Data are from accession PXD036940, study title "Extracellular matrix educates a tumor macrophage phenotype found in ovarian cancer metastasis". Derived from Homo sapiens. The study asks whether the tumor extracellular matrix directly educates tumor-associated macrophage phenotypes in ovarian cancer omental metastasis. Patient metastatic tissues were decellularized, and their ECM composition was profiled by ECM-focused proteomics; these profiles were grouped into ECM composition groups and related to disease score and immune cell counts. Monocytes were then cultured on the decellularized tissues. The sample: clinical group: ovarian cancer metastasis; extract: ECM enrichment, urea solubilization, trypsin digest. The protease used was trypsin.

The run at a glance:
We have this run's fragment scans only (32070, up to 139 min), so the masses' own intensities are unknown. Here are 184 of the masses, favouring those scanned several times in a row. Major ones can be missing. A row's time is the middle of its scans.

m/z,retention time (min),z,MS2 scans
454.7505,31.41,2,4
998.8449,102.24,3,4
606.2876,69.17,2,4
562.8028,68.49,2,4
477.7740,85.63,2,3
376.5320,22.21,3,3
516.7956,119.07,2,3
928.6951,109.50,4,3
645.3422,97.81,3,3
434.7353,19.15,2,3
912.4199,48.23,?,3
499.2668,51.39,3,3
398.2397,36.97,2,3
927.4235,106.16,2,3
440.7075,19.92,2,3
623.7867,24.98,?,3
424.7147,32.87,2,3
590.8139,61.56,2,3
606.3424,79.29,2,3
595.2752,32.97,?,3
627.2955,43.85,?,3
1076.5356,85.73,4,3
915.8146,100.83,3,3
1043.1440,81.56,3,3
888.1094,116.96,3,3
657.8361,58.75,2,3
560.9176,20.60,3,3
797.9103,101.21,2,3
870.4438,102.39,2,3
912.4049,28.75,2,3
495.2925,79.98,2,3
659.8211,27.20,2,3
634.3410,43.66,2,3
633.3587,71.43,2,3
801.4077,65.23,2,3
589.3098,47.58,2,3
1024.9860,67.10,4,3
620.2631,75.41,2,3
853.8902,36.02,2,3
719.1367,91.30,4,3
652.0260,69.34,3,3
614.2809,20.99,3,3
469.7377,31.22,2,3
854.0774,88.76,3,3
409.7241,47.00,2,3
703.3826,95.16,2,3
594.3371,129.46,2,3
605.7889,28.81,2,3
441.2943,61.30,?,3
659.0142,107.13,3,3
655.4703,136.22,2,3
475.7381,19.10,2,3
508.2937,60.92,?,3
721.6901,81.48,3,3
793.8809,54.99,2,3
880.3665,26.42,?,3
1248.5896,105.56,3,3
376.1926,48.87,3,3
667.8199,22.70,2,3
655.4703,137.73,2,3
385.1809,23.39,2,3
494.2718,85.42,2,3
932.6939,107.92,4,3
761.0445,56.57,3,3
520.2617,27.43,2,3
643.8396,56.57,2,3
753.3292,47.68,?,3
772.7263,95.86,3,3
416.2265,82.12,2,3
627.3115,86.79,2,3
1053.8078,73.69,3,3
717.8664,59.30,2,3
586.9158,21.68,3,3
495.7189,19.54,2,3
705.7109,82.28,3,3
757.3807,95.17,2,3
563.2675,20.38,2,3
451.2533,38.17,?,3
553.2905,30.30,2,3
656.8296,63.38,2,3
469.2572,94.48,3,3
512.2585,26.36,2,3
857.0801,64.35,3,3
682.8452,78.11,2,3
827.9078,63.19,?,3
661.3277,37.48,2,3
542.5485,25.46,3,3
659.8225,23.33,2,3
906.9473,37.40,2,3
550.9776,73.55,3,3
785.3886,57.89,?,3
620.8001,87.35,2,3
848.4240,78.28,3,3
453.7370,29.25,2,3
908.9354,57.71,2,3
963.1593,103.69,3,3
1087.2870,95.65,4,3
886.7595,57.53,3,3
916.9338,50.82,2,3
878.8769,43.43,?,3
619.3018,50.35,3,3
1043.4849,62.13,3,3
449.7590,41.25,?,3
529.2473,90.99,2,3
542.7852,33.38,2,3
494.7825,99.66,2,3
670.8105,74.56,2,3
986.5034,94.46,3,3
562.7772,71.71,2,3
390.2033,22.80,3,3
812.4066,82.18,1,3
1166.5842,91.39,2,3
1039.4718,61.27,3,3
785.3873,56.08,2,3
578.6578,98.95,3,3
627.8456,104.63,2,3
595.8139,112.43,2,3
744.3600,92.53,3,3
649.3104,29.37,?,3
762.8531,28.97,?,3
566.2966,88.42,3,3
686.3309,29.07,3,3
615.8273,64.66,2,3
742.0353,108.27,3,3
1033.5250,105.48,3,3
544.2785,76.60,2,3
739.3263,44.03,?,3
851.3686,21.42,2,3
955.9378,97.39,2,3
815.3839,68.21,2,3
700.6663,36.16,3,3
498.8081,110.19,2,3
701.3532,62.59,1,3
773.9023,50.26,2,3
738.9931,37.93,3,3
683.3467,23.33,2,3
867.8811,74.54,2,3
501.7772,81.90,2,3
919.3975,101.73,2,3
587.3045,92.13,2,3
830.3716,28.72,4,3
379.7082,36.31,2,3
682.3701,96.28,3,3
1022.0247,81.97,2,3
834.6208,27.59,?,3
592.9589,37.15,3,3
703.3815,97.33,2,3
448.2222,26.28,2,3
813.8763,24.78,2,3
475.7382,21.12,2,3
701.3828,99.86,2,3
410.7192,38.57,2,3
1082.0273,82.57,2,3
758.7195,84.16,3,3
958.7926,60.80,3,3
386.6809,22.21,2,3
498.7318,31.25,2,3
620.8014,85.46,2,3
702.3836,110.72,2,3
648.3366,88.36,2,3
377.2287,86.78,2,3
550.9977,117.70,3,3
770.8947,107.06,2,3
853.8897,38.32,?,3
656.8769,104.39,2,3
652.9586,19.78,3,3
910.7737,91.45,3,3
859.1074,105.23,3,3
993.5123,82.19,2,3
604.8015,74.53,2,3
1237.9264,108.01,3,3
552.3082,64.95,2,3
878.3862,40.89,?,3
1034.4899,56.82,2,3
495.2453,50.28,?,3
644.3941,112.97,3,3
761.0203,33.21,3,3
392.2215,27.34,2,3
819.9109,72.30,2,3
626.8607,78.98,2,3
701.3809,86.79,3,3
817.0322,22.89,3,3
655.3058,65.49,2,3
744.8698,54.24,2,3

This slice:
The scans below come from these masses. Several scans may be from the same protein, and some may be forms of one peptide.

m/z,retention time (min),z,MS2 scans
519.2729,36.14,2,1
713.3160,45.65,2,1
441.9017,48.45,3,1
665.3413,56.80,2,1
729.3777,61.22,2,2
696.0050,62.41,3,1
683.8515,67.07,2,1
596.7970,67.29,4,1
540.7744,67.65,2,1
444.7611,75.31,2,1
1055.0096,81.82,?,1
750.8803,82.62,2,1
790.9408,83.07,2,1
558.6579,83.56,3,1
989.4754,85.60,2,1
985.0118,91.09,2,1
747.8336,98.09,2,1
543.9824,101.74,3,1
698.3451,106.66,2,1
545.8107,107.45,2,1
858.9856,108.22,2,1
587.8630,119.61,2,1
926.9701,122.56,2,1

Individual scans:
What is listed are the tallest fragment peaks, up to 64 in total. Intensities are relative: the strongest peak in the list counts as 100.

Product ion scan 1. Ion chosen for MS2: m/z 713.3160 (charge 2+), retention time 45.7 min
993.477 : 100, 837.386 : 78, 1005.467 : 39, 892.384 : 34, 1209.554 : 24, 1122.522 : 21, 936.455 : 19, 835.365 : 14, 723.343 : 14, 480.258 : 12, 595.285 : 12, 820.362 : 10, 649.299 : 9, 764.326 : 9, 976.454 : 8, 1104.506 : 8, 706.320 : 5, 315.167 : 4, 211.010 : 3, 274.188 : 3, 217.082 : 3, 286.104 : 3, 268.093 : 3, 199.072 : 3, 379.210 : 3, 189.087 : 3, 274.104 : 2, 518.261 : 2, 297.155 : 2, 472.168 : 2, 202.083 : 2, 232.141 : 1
Peak annotations:
232.141: y2 +GR
379.210: y3 +F
480.258: y4 +T
595.285: y5 +D
723.343: y6 +Q
837.386: y7 +N
936.455: y8 +V
993.477: y9 +G
1122.522: y10 +E
1209.554: y11 +S
217.082: b2 +DT
706.320: y6-NH3
820.362: y7-NH3
976.454: y9-NH3
1104.506: y10-H2O
199.072: b2-H2O
286.104: b3-H2O
472.168: b5-H2O
189.087: a2
274.104: internal SEG
Match: DTSEGVNQDTFGR 99%

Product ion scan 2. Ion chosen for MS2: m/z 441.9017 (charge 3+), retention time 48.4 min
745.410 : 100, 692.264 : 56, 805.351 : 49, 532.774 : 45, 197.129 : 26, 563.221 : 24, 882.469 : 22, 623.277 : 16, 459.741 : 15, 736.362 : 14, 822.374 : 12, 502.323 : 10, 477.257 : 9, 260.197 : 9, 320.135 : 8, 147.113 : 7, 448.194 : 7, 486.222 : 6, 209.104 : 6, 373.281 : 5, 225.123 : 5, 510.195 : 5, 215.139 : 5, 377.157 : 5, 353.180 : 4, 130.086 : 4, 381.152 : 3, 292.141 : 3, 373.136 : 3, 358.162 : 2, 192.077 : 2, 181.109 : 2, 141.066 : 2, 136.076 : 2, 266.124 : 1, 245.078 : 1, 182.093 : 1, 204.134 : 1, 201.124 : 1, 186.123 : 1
Peak annotations:
147.113: y1 +K
260.197: y2 +L
373.281: y3 +L
502.323: y4 +E
745.410: y7 +GAD
882.469: y8 +H
477.257: y9++ +A
822.374: b8
130.086: y1-NH3
532.774: y10-NH3++
225.123: b2-H2O
353.180: b3-H2O
805.351: b8-NH3
215.139: a2
181.109: internal AH-CO
209.104: internal AH
245.078: internal DE
266.124: internal AHG
358.162: internal DEL
373.136: internal GADE
381.152: internal HGAD
Match: ELQAHGADELLK 99%

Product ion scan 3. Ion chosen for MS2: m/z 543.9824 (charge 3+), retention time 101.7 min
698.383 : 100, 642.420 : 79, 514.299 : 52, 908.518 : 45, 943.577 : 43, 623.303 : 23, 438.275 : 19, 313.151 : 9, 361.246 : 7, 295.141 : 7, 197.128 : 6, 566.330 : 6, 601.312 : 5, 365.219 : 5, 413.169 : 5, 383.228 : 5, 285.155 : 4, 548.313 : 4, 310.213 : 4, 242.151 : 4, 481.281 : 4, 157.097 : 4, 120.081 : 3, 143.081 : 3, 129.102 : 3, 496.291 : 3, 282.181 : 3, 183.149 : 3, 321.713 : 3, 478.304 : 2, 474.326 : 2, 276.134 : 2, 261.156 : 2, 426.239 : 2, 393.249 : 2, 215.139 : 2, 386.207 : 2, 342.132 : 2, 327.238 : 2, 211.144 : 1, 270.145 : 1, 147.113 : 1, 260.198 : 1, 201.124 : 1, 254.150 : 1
Peak annotations:
147.113: y1 +K
261.156: y3 +GG
514.299: y6 +PGV
698.383: y8 +PS
908.518: y10 +PL
157.097: b1 +[+43.0058]-L
285.155: b2 +Q
481.281: b4 +PV
566.330: y12-H2O++
129.102: a1
183.149: internal PL-CO
197.128: internal PV
211.144: internal PL
242.151: internal LQ
254.150: internal PGV
310.213: internal PVL
Match: [+43.0058]-LQPVLQPLPSPGVGGK 90%

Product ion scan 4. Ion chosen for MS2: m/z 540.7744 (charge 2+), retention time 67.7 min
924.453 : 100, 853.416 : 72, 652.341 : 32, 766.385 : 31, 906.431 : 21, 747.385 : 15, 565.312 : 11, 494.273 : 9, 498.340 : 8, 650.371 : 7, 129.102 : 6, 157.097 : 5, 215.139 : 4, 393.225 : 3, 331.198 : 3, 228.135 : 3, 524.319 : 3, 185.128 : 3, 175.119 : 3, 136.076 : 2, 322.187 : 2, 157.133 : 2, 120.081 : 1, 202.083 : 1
Peak annotations:
175.119: y1 +R
322.187: y2 +F
393.225: y3 +A
494.273: y4 +T
565.312: y5 +A
652.341: y6 +S
766.385: y7 +N
853.416: y8 +S
924.453: y9 +A
157.097: b1 +[+43.0058]-I
228.135: b2 +A
906.431: b9
129.102: a1
202.083: internal SN
120.081: imm. F
Match: [+43.0058]-IASNSATAFR 85%

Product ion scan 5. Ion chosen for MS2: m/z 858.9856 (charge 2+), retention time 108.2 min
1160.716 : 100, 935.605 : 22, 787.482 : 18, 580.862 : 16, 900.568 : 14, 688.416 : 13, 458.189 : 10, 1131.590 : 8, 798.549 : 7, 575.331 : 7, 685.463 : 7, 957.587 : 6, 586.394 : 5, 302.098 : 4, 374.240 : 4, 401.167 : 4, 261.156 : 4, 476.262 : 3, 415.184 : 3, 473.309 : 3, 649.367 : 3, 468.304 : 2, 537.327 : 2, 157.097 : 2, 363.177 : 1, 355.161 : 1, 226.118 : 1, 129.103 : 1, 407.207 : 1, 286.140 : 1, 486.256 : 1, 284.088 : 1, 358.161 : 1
Peak annotations:
261.156: y3 +GGK
374.240: y4 +L
473.309: y5 +V
586.394: y6 +L
685.463: y7 +V
798.549: y8 +L
935.605: y9 +H
468.304: y9++
1160.716: y11 +PQ
580.862: y11++
157.097: b1 +[+43.0058]-I
286.140: b2 +E
401.167: b3 +D
458.189: b4 +G
1131.590: b10
129.103: a1
226.118: internal PQ
284.088: internal EDG-H2O
302.098: internal EDG
363.177: internal PQH
476.262: internal PQHL
575.331: internal PQHLV
688.416: internal PQHLVL
Match: [+43.0058]-IEDGVPQHLVLVLGGK 90%

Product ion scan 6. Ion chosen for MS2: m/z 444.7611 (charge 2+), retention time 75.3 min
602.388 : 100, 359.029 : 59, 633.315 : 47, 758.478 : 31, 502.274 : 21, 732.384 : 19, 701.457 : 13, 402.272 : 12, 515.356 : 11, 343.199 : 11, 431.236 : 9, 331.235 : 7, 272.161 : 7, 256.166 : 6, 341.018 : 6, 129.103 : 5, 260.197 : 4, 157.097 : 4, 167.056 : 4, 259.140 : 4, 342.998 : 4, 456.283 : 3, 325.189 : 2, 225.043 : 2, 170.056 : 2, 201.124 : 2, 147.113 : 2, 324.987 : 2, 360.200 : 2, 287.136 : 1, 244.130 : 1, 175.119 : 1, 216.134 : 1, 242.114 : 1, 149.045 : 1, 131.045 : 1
Peak annotations:
147.113: y1 +K
260.197: y2 +L
331.235: y3 +A
402.272: y4 +A
515.356: y5 +L
602.388: y6 +S
701.457: y7 +V
758.478: y8 +G
131.045: b1 +[+43.0058]-S
287.136: b3 +GV
129.103: y1-H2O
170.056: b2-H2O
259.140: a3
157.097: internal GV
201.124: internal SL
244.130: internal GVS
256.166: internal LAA
272.161: internal SLA
343.199: internal SLAA
Match: [+43.0058]-SGVSLAALK 85%

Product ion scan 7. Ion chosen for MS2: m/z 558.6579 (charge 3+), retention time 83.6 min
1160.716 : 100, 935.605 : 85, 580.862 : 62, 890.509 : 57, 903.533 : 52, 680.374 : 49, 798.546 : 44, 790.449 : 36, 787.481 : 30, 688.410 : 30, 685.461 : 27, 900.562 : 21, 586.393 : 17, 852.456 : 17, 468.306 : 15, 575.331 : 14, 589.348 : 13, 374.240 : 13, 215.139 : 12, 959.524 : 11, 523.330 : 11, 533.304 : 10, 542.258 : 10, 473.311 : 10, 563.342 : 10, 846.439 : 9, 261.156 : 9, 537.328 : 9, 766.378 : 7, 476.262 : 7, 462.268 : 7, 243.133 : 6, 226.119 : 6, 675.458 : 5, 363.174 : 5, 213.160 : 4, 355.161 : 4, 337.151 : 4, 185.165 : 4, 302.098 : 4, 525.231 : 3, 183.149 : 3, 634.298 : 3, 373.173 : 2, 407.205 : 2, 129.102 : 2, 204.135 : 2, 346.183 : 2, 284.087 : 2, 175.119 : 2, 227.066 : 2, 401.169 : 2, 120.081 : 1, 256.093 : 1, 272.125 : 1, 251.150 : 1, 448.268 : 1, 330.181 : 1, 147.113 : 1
Relative to scan 5, this peptide measures about 43.00 Da lighter. Shared peaks include scan 5's y5, y6, y7, y8, y9, y9++, y11 and y11++. Shifted by that mass: scan 5's b2 to 243.133.
Peak annotations:
147.113: y1 +K
204.135: y2 +G
261.156: y3 +G
374.240: y4 +L
473.311: y5 +V
586.393: y6 +L
685.461: y7 +V
798.546: y8 +L
935.605: y9 +H
468.306: y9++
1160.716: y11 +PQ
580.862: y11++
243.133: b2 +IE
129.102: y1-H2O
215.139: a2
185.165: internal LV-CO
213.160: internal LV
226.119: internal PQ
251.150: internal HL
272.125: internal DGV
284.087: internal EDG-H2O
302.098: internal EDG
401.169: internal EDGV
476.262: internal PQHL
575.331: internal PQHLV
688.410: internal PQHLVL
Match: IEDGVPQHLVLVLGGK 99%

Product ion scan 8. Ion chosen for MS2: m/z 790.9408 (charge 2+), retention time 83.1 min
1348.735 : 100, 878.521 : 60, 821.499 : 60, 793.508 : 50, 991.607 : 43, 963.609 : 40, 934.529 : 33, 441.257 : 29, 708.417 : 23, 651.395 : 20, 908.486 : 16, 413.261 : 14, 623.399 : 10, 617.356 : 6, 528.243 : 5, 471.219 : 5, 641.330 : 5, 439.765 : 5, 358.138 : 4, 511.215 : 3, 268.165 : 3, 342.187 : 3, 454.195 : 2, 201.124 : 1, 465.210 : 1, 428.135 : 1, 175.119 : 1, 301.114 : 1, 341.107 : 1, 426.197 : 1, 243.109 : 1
Peak annotations:
342.187: b4
441.257: b5 +V
651.395: b7 +PI
708.417: b8 +G
821.499: b9 +I
878.521: b10 +G
439.765: b10++
991.607: b11 +I
617.356: b14++ +GNA
1348.735: b15 +D
413.261: a5
623.399: a7
793.508: a9
963.609: a11
243.109: internal GNA
268.165: internal AVP
301.114: internal NAD
358.138: internal GNAD
Match: RGGAVPIGIGIGNADIT 99%

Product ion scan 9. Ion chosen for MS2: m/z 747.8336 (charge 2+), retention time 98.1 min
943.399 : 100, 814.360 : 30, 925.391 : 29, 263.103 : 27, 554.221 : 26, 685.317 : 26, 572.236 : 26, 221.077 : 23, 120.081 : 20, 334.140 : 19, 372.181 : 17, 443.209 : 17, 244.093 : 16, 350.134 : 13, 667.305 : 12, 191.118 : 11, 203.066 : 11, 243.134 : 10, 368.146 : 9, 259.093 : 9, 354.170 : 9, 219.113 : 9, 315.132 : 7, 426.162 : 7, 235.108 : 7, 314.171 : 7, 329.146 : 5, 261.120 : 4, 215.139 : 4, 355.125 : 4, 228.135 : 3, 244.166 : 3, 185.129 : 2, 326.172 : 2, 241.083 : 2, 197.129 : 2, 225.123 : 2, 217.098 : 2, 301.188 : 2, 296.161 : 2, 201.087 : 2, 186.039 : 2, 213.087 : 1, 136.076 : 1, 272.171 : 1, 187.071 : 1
Peak annotations:
221.077: y2 +DS
368.146: y3 +F
244.093: b3 +GAD
572.236: b6 +QAE
685.317: b7 +L
814.360: b8 +E
943.399: b9 +E
203.066: y2-H2O
350.134: y3-H2O
355.125: b4-NH3
426.162: b5-NH3
554.221: b6-H2O
667.305: b7-H2O
925.391: b9-H2O
185.129: internal IA
187.071: internal AD
191.118: internal AF-CO
201.087: internal AE
215.139: internal EL-CO
219.113: internal AF
225.123: internal EL-H2O
235.108: internal FD-CO
241.083: internal EE-H2O
243.134: internal EL
259.093: internal EE
263.103: internal FD
296.161: internal AEL-H2O
314.171: internal AEL
315.132: internal ADQ
329.146: internal QAE
334.140: internal AFD
120.081: imm. F
Match: GADQAELEEIAFDS 99%

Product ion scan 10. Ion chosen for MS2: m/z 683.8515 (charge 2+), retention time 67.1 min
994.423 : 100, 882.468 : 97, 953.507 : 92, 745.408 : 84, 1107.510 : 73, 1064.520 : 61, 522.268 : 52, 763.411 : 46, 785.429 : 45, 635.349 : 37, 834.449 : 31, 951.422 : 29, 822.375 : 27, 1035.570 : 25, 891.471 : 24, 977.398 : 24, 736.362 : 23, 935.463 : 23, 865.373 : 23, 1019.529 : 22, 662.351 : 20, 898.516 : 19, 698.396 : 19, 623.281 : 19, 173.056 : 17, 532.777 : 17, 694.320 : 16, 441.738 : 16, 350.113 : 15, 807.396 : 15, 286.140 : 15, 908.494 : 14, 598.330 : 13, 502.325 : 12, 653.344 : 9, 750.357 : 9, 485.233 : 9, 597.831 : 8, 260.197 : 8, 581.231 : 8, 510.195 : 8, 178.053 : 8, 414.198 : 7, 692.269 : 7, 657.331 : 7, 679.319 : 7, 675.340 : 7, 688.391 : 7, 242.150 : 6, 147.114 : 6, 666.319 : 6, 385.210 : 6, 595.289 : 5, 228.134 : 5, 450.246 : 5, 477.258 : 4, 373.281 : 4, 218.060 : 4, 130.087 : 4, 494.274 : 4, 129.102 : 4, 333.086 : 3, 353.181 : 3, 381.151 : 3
Compared with scan 2, this peptide measures about 43.01 Da heavier. Recurring here: that scan's y1, y2, y3, y4, y7, y8 and y9++. Shifted by that mass: that scan's b8 to 865.373.
Peak annotations:
147.114: y1 +K
260.197: y2 +L
373.281: y3 +L
502.325: y4 +E
688.391: y6 +AD
745.408: y7 +G
882.468: y8 +H
441.738: y8++
953.507: y9 +A
477.258: y9++
597.831: y11++ +LQ
173.056: b1 +[+43.0058]-E
286.140: b2 +L
414.198: b3 +Q
485.233: b4 +A
679.319: b6 +HG
750.357: b7 +A
865.373: b8 +D
994.423: b9 +E
1107.510: b10 +L
129.102: y1-H2O
130.087: y1-NH3
532.777: y10-NH3++
977.398: b9-NH3
675.340: prec-NH3++
242.150: internal LQ
381.151: internal HGAD
450.246: internal LQAH
Match: [+43.0058]-ELQAHGADELLK 90%

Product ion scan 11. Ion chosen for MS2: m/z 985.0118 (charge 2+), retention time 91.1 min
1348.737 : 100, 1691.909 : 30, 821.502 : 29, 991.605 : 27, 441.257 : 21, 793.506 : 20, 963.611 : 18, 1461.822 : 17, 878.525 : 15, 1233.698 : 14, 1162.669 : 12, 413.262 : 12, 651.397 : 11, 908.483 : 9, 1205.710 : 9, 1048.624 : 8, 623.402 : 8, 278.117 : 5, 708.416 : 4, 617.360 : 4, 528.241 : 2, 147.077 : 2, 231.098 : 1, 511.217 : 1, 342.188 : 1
Against scan 8, this peptide measures about 388.14 Da heavier. Recurring here: scan 8's b5, b7, b8, b9, b10, b11, b14++ and b15.
Peak annotations:
147.077: y1 +Q
278.117: y2 +M
342.188: b4
441.257: b5 +V
651.397: b7 +PI
708.416: b8 +G
821.502: b9 +I
878.525: b10 +G
991.605: b11 +I
1048.624: b12 +G
1162.669: b13 +N
1233.698: b14 +A
617.360: b14++
1348.737: b15 +D
1461.822: b16 +I
1691.909: b18 +TE
413.262: a5
623.402: a7
793.506: a9
963.611: a11
1205.710: a14
231.098: internal TE
Match: RGGAVPIGIGIGNADITEMQ 99%

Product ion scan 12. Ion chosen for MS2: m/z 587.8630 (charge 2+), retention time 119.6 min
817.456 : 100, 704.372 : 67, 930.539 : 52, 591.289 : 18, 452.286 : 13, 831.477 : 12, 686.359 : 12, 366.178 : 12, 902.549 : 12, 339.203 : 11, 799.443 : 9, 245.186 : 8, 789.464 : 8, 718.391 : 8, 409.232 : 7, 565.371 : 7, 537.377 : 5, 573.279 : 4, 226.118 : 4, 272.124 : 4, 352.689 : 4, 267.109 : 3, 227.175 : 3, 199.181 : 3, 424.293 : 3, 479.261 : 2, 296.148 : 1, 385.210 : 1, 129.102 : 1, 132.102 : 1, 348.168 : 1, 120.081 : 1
Peak annotations:
132.102: y1 +L
245.186: y2 +L
267.109: b2 +EH
366.178: b3 +V
591.289: b5 +PQ
296.148: b5++
704.372: b6 +L
352.689: b6++
817.456: b7 +L
409.232: b7++
930.539: b8 +L
227.175: y2-H2O
348.168: b3-H2O
573.279: b5-H2O
686.359: b6-H2O
799.443: b7-H2O
789.464: a7
902.549: a8
226.118: internal PQ
339.203: internal PQL
452.286: internal PQLL
565.371: internal PQLLL
Match: EHVPQLLLLL 99%

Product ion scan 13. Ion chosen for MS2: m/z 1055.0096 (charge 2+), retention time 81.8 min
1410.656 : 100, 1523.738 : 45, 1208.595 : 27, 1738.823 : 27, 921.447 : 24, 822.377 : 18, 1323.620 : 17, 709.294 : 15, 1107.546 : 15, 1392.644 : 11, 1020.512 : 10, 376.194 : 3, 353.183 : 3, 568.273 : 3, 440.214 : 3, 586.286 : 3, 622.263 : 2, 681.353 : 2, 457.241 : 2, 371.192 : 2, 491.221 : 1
Peak annotations:
376.194: y3 +NSR
491.221: y4 +D
622.263: y5 +M
709.294: y6 +S
822.377: y7 +L
921.447: y8 +V
1020.512: y9 +V
1107.546: y10 +S
1208.595: y11 +T
1323.620: y12 +D
1410.656: y13 +S
1523.738: y14 +I
1738.823: y16 +SQ
371.192: b3 +ELQ
586.286: b5 +SQ
1392.644: y13-H2O
353.183: b3-H2O
440.214: b4-H2O
568.273: b5-H2O
681.353: b6-H2O
457.241: internal LQSQ
Match: ELQSQISDTSVVLSMDNSR 99%

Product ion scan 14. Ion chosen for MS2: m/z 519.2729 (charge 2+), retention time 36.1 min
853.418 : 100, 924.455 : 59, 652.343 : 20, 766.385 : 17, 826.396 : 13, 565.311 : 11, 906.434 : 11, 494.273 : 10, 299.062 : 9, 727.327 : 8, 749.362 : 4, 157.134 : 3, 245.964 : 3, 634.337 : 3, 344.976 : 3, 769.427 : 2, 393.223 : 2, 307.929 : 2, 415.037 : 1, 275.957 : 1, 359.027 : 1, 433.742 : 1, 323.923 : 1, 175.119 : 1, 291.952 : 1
Relative to scan 4, the neutral mass is about 43.00 Da lighter. The peaks in common include scan 4's y1, y3, y4, y5, y6, y7, y8 and y9.
Peak annotations:
175.119: y1 +R
393.223: y3 +AF
494.273: y4 +T
565.311: y5 +A
652.343: y6 +S
766.385: y7 +N
853.418: y8 +S
924.455: y9 +A
634.337: y6-H2O
749.362: y7-NH3
157.134: a2
Match: IASNSATAFR 99%

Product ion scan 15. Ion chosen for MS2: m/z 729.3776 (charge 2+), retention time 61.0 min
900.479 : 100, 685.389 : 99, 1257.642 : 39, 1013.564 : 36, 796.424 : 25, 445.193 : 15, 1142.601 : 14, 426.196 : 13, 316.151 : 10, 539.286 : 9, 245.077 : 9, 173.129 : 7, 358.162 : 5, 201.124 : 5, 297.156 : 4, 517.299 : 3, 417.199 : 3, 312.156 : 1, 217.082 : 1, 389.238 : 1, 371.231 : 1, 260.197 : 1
Peak annotations:
260.197: y2 +LK
389.238: y3 +E
517.299: y4 +Q
685.389: y6 +PA
900.479: y8 +SQ
1013.564: y9 +I
1142.601: y10 +E
1257.642: y11 +D
201.124: b2 +SL
316.151: b3 +D
445.193: b4 +E
371.231: y3-H2O
796.424: y7-NH3
173.129: a2
417.199: a4
217.082: internal DE-CO
245.077: internal DE
297.156: internal QPA
358.162: internal LDE
426.196: internal PAQE
539.286: internal PAQEL
Match: SLDEISQPAQELK 99%

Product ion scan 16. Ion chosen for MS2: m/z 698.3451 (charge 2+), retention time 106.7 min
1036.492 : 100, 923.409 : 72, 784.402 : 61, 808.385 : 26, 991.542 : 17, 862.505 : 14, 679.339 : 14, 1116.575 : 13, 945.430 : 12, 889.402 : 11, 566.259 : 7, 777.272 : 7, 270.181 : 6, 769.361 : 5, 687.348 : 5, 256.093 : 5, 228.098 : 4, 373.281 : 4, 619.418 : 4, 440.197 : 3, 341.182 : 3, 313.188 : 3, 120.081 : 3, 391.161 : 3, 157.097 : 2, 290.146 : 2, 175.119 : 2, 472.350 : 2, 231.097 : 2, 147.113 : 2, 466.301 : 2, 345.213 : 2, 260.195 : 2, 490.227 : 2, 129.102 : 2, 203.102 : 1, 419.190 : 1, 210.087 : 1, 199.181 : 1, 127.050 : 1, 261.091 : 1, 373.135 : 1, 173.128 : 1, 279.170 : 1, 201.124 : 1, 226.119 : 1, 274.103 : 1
Peak annotations:
147.113: y1 +K
260.195: y2 +I
373.281: y3 +L
472.350: y4 +V
619.418: y5 +F
862.505: y7 +NE
991.542: y8 +E
274.103: b2 +[+43.0058]-TE
777.272: b6
129.102: y1-H2O
256.093: b2-H2O
120.081: imm. F
Match: [+43.0058]-TEMENEFVLIK 40%

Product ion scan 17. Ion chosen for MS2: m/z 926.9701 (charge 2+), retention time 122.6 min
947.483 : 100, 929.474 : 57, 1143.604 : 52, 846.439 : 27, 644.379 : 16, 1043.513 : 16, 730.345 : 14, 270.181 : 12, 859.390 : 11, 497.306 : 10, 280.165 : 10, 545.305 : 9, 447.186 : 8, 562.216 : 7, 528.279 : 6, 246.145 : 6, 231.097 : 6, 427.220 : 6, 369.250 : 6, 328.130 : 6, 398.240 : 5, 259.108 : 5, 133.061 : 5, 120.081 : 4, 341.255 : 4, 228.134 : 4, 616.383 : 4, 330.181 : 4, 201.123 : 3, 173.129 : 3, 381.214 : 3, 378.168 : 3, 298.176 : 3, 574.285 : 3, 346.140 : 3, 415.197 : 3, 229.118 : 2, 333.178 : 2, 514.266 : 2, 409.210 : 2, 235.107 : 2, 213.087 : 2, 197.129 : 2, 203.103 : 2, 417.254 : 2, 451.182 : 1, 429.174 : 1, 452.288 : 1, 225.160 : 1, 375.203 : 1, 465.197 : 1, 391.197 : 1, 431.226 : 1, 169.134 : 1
Peak annotations:
133.061: y1 +N
246.145: y2 +L
333.178: y3 +S
270.181: b3 +VGL
369.250: b4 +V
497.306: b5 +Q
644.379: b6 +F
846.439: b8 +SD
947.483: b9 +T
1143.604: b11 +PV
228.134: y2-H2O
229.118: y2-NH3
929.474: b9-H2O
341.255: a4
616.383: a6
169.134: internal PV-CO
173.129: internal VT-CO
197.129: internal PV
201.123: internal VT
203.103: internal TE-CO
213.087: internal TE-H2O
231.097: internal TE
235.107: internal FS
280.165: internal TPV-H2O
298.176: internal TPV
375.203: internal VQF
378.168: internal TEF
398.240: internal GLVQ
427.220: internal PVTE
451.182: internal FSDT
465.197: internal TEFS
574.285: internal PVTEF
120.081: imm. F
Match: VGLVQFSDTPVTEFSLN 99%

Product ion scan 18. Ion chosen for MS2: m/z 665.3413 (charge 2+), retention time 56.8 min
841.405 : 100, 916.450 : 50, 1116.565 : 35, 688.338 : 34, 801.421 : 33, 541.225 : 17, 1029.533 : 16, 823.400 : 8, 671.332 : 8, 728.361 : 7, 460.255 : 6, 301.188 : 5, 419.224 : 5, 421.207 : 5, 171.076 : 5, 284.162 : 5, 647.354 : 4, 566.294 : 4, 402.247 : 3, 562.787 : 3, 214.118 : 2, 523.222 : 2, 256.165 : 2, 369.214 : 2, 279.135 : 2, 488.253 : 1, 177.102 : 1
Peak annotations:
402.247: y3 +NIR
688.338: y6 +GND
801.421: y7 +I
916.450: y8 +D
1029.533: y9 +L
1116.565: y10 +S
214.118: b2 +VN
Match: VNSLDIGNDNIR 99%

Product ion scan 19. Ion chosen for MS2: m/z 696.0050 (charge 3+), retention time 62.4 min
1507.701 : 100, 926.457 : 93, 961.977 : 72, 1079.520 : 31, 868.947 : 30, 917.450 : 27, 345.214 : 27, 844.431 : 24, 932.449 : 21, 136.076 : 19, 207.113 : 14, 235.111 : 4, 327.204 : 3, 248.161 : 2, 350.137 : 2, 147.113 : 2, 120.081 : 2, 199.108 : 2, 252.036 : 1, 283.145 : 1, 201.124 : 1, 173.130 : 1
Peak annotations:
147.113: y1 +K
248.161: y2 +T
345.214: y3 +P
844.431: y7
868.947: y14++
926.457: y15++ +D
961.977: y16++ +A
235.111: b2 +YA
350.137: b3 +D
932.449: b8
1079.520: b9 +F
327.204: y3-H2O
917.450: y15-H2O++
207.113: a2
173.130: internal TV-CO
199.108: internal PT
201.124: internal TV
120.081: imm. F
136.076: imm. Y
Match: YADTVRPEFYFNTHPTK 99%

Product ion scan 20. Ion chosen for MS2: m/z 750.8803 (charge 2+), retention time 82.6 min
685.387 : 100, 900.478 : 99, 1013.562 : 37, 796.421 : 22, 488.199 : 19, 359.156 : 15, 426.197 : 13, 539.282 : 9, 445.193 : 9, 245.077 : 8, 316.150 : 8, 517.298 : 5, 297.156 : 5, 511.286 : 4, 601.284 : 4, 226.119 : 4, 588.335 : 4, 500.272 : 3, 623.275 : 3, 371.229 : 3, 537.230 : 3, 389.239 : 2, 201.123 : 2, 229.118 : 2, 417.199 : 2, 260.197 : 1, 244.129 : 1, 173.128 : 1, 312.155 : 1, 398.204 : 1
Compared with scan 15, this peptide measures about 43.01 Da heavier. The peaks in common include that scan's y2, y3, y4, y6, y8 and y9. Shifted by that mass: that scan's b2 to 244.129, b3 to 359.156, b4 to 488.199.
Peak annotations:
260.197: y2 +LK
389.239: y3 +E
517.298: y4 +Q
588.335: y5 +A
685.387: y6 +P
900.478: y8 +SQ
1013.562: y9 +I
244.129: b2 +[+43.0058]-SL
359.156: b3 +D
488.199: b4 +E
601.284: b5 +I
371.229: y3-H2O
500.272: y4-NH3
796.421: y7-NH3
226.119: b2-H2O
173.128: internal IS-CO
201.123: internal IS
229.118: internal LD
245.077: internal DE
297.156: internal QPA
426.197: internal PAQE
445.193: internal DEIS
539.282: internal PAQEL
Match: [+43.0058]-SLDEISQPAQELK 90%

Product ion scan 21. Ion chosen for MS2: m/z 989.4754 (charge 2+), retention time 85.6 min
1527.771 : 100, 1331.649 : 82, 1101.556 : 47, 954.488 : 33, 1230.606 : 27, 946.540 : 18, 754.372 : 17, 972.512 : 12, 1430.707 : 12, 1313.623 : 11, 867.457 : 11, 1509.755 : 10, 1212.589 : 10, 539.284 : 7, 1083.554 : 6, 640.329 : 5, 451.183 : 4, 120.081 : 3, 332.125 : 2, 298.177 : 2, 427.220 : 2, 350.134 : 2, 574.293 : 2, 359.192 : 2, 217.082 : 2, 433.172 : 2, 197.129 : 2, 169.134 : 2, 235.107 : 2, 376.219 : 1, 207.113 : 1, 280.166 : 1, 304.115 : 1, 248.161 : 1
Peak annotations:
248.161: y2 +TK
376.219: y3 +Q
539.284: y4 +Y
640.329: y5 +T
754.372: y6 +N
867.457: y7 +L
954.488: y8 +S
1101.556: y9 +F
1230.606: y10 +E
1331.649: y11 +T
1430.707: y12 +V
1527.771: y13 +P
235.107: b2 +FS
350.134: b3 +D
451.183: b4 +T
359.192: y3-NH3
1083.554: y9-H2O
1212.589: y10-H2O
1509.755: y13-H2O
332.125: b3-H2O
433.172: b4-H2O
207.113: a2
169.134: internal PV-CO
197.129: internal PV
217.082: internal DT
280.166: internal TPV-H2O
298.177: internal TPV
304.115: internal SDT
427.220: internal PVTE
120.081: imm. F
Match: FSDTPVTEFSLNTYQTK 99%

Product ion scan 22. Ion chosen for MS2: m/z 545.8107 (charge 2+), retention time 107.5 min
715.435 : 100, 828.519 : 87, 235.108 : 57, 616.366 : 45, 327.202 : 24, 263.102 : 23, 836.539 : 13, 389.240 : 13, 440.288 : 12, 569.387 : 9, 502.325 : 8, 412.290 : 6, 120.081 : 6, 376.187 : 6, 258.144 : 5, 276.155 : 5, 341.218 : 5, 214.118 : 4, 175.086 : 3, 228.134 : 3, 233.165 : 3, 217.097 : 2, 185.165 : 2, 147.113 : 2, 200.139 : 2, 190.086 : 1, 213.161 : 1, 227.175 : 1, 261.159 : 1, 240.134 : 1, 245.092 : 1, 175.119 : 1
Peak annotations:
147.113: y1 +K
276.155: y2 +E
389.240: y3 +L
502.325: y4 +L
616.366: y5 +N
715.435: y6 +V
828.519: y7 +L
263.102: b2 +DF
376.187: b3 +L
258.144: y2-H2O
245.092: b2-H2O
235.108: a2
185.165: internal LV-CO
200.139: internal NL-CO
213.161: internal LV
214.118: internal VN
227.175: internal LL
228.134: internal NL
233.165: internal FL-CO
261.159: internal FL
327.202: internal LVN
341.218: internal NLL
440.288: internal LVNL
120.081: imm. F
Match: DFLVNLLEK 99%

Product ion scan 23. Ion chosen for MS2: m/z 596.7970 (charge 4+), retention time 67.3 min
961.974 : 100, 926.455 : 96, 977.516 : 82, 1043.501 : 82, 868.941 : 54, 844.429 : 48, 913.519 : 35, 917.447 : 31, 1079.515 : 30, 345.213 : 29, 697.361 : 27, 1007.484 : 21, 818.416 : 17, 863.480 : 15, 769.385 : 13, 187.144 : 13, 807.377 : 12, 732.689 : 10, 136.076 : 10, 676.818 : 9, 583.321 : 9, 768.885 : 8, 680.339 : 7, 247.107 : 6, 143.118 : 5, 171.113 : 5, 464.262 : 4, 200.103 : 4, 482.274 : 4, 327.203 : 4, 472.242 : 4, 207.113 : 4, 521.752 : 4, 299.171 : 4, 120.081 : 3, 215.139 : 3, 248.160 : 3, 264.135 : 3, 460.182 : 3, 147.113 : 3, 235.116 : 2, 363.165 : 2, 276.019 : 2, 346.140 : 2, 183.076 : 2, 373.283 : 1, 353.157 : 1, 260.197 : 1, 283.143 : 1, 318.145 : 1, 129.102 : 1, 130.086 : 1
Compared with scan 19, this peptide measures about 298.17 Da heavier. The peaks in common include that scan's y1, y2, y3, y7, y14++, y15++ and y16++.
Peak annotations:
147.113: y1 +K
248.160: y2 +T
345.213: y3 +P
482.274: y4 +H
583.321: y5 +T
697.361: y6 +N
844.429: y7 +F
768.885: y12++
818.416: y13++ +V
868.941: y14++ +T
926.455: y15++ +D
961.974: y16++ +A
1043.501: y17++ +Y
171.113: b2 +VA
299.171: b3 +Q
129.102: y1-H2O
130.086: y1-NH3
327.203: y3-H2O
464.262: y4-H2O
680.339: y6-NH3
917.447: y15-H2O++
143.118: a2
200.103: internal AQ
353.157: internal NTH
363.165: internal AQY
120.081: imm. F
136.076: imm. Y
769.385: y12++ 13C
Match: VAQYADTVRPEFYFNTHPTK 99%

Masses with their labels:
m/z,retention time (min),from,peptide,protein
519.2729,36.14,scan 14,IASNSATAFR,COL6A3
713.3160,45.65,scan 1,DTSEGVNQDTFGR,COL6A3
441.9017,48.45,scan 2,ELQAHGADELLK,ARPC2
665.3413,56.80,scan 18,VNSLDIGNDNIR,COL6A3
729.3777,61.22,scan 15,SLDEISQPAQELK,COL6A3
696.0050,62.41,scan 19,YADTVRPEFYFNTHPTK,COL6A3
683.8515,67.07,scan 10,[+43.0058]-ELQAHGADELLK,ARPC2
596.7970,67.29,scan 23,VAQYADTVRPEFYFNTHPTK,COL6A3
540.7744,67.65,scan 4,[+43.0058]-IASNSATAFR,COL6A3
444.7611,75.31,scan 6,[+43.0058]-SGVSLAALK,H1-4 (or a close relative)
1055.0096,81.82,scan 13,ELQSQISDTSVVLSMDNSR,KRT8 (or a close relative)
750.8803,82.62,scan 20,[+43.0058]-SLDEISQPAQELK,COL6A3
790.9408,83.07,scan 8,RGGAVPIGIGIGNADIT,COL6A3
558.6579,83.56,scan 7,IEDGVPQHLVLVLGGK,COL6A3
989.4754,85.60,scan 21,FSDTPVTEFSLNTYQTK,COL6A3
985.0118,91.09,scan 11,RGGAVPIGIGIGNADITEMQ,COL6A3
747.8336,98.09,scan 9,GADQAELEEIAFDS,COL6A3
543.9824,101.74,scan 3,[+43.0058]-LQPVLQPLPSPGVGGK,COL6A3
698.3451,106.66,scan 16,[+43.0058]-TEMENEFVLIK (only a guess),"KRT8 (or a close relative), if the peptide is right"
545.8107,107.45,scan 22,DFLVNLLEK,COL6A3
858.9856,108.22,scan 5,[+43.0058]-IEDGVPQHLVLVLGGK,COL6A3
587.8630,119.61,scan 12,EHVPQLLLLL,COL6A3
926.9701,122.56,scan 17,VGLVQFSDTPVTEFSLN,COL6A3

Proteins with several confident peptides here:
- Scans 1, 3, 4, 5, 7, 8, 9, 11, 12, 14, 15, 17, 18, 19, 20, 21, 22 and 23: 15 peptides of Collagen alpha-3(VI) chain (COL6A3, P12111). These scans cover residues 263-271, 486-505, 561-573, 586-599, 666-699, 741-750, 1157-1176, 1216-1231, 1536-1551, 1789-1798 and 2408-2420 of its 3177 residues.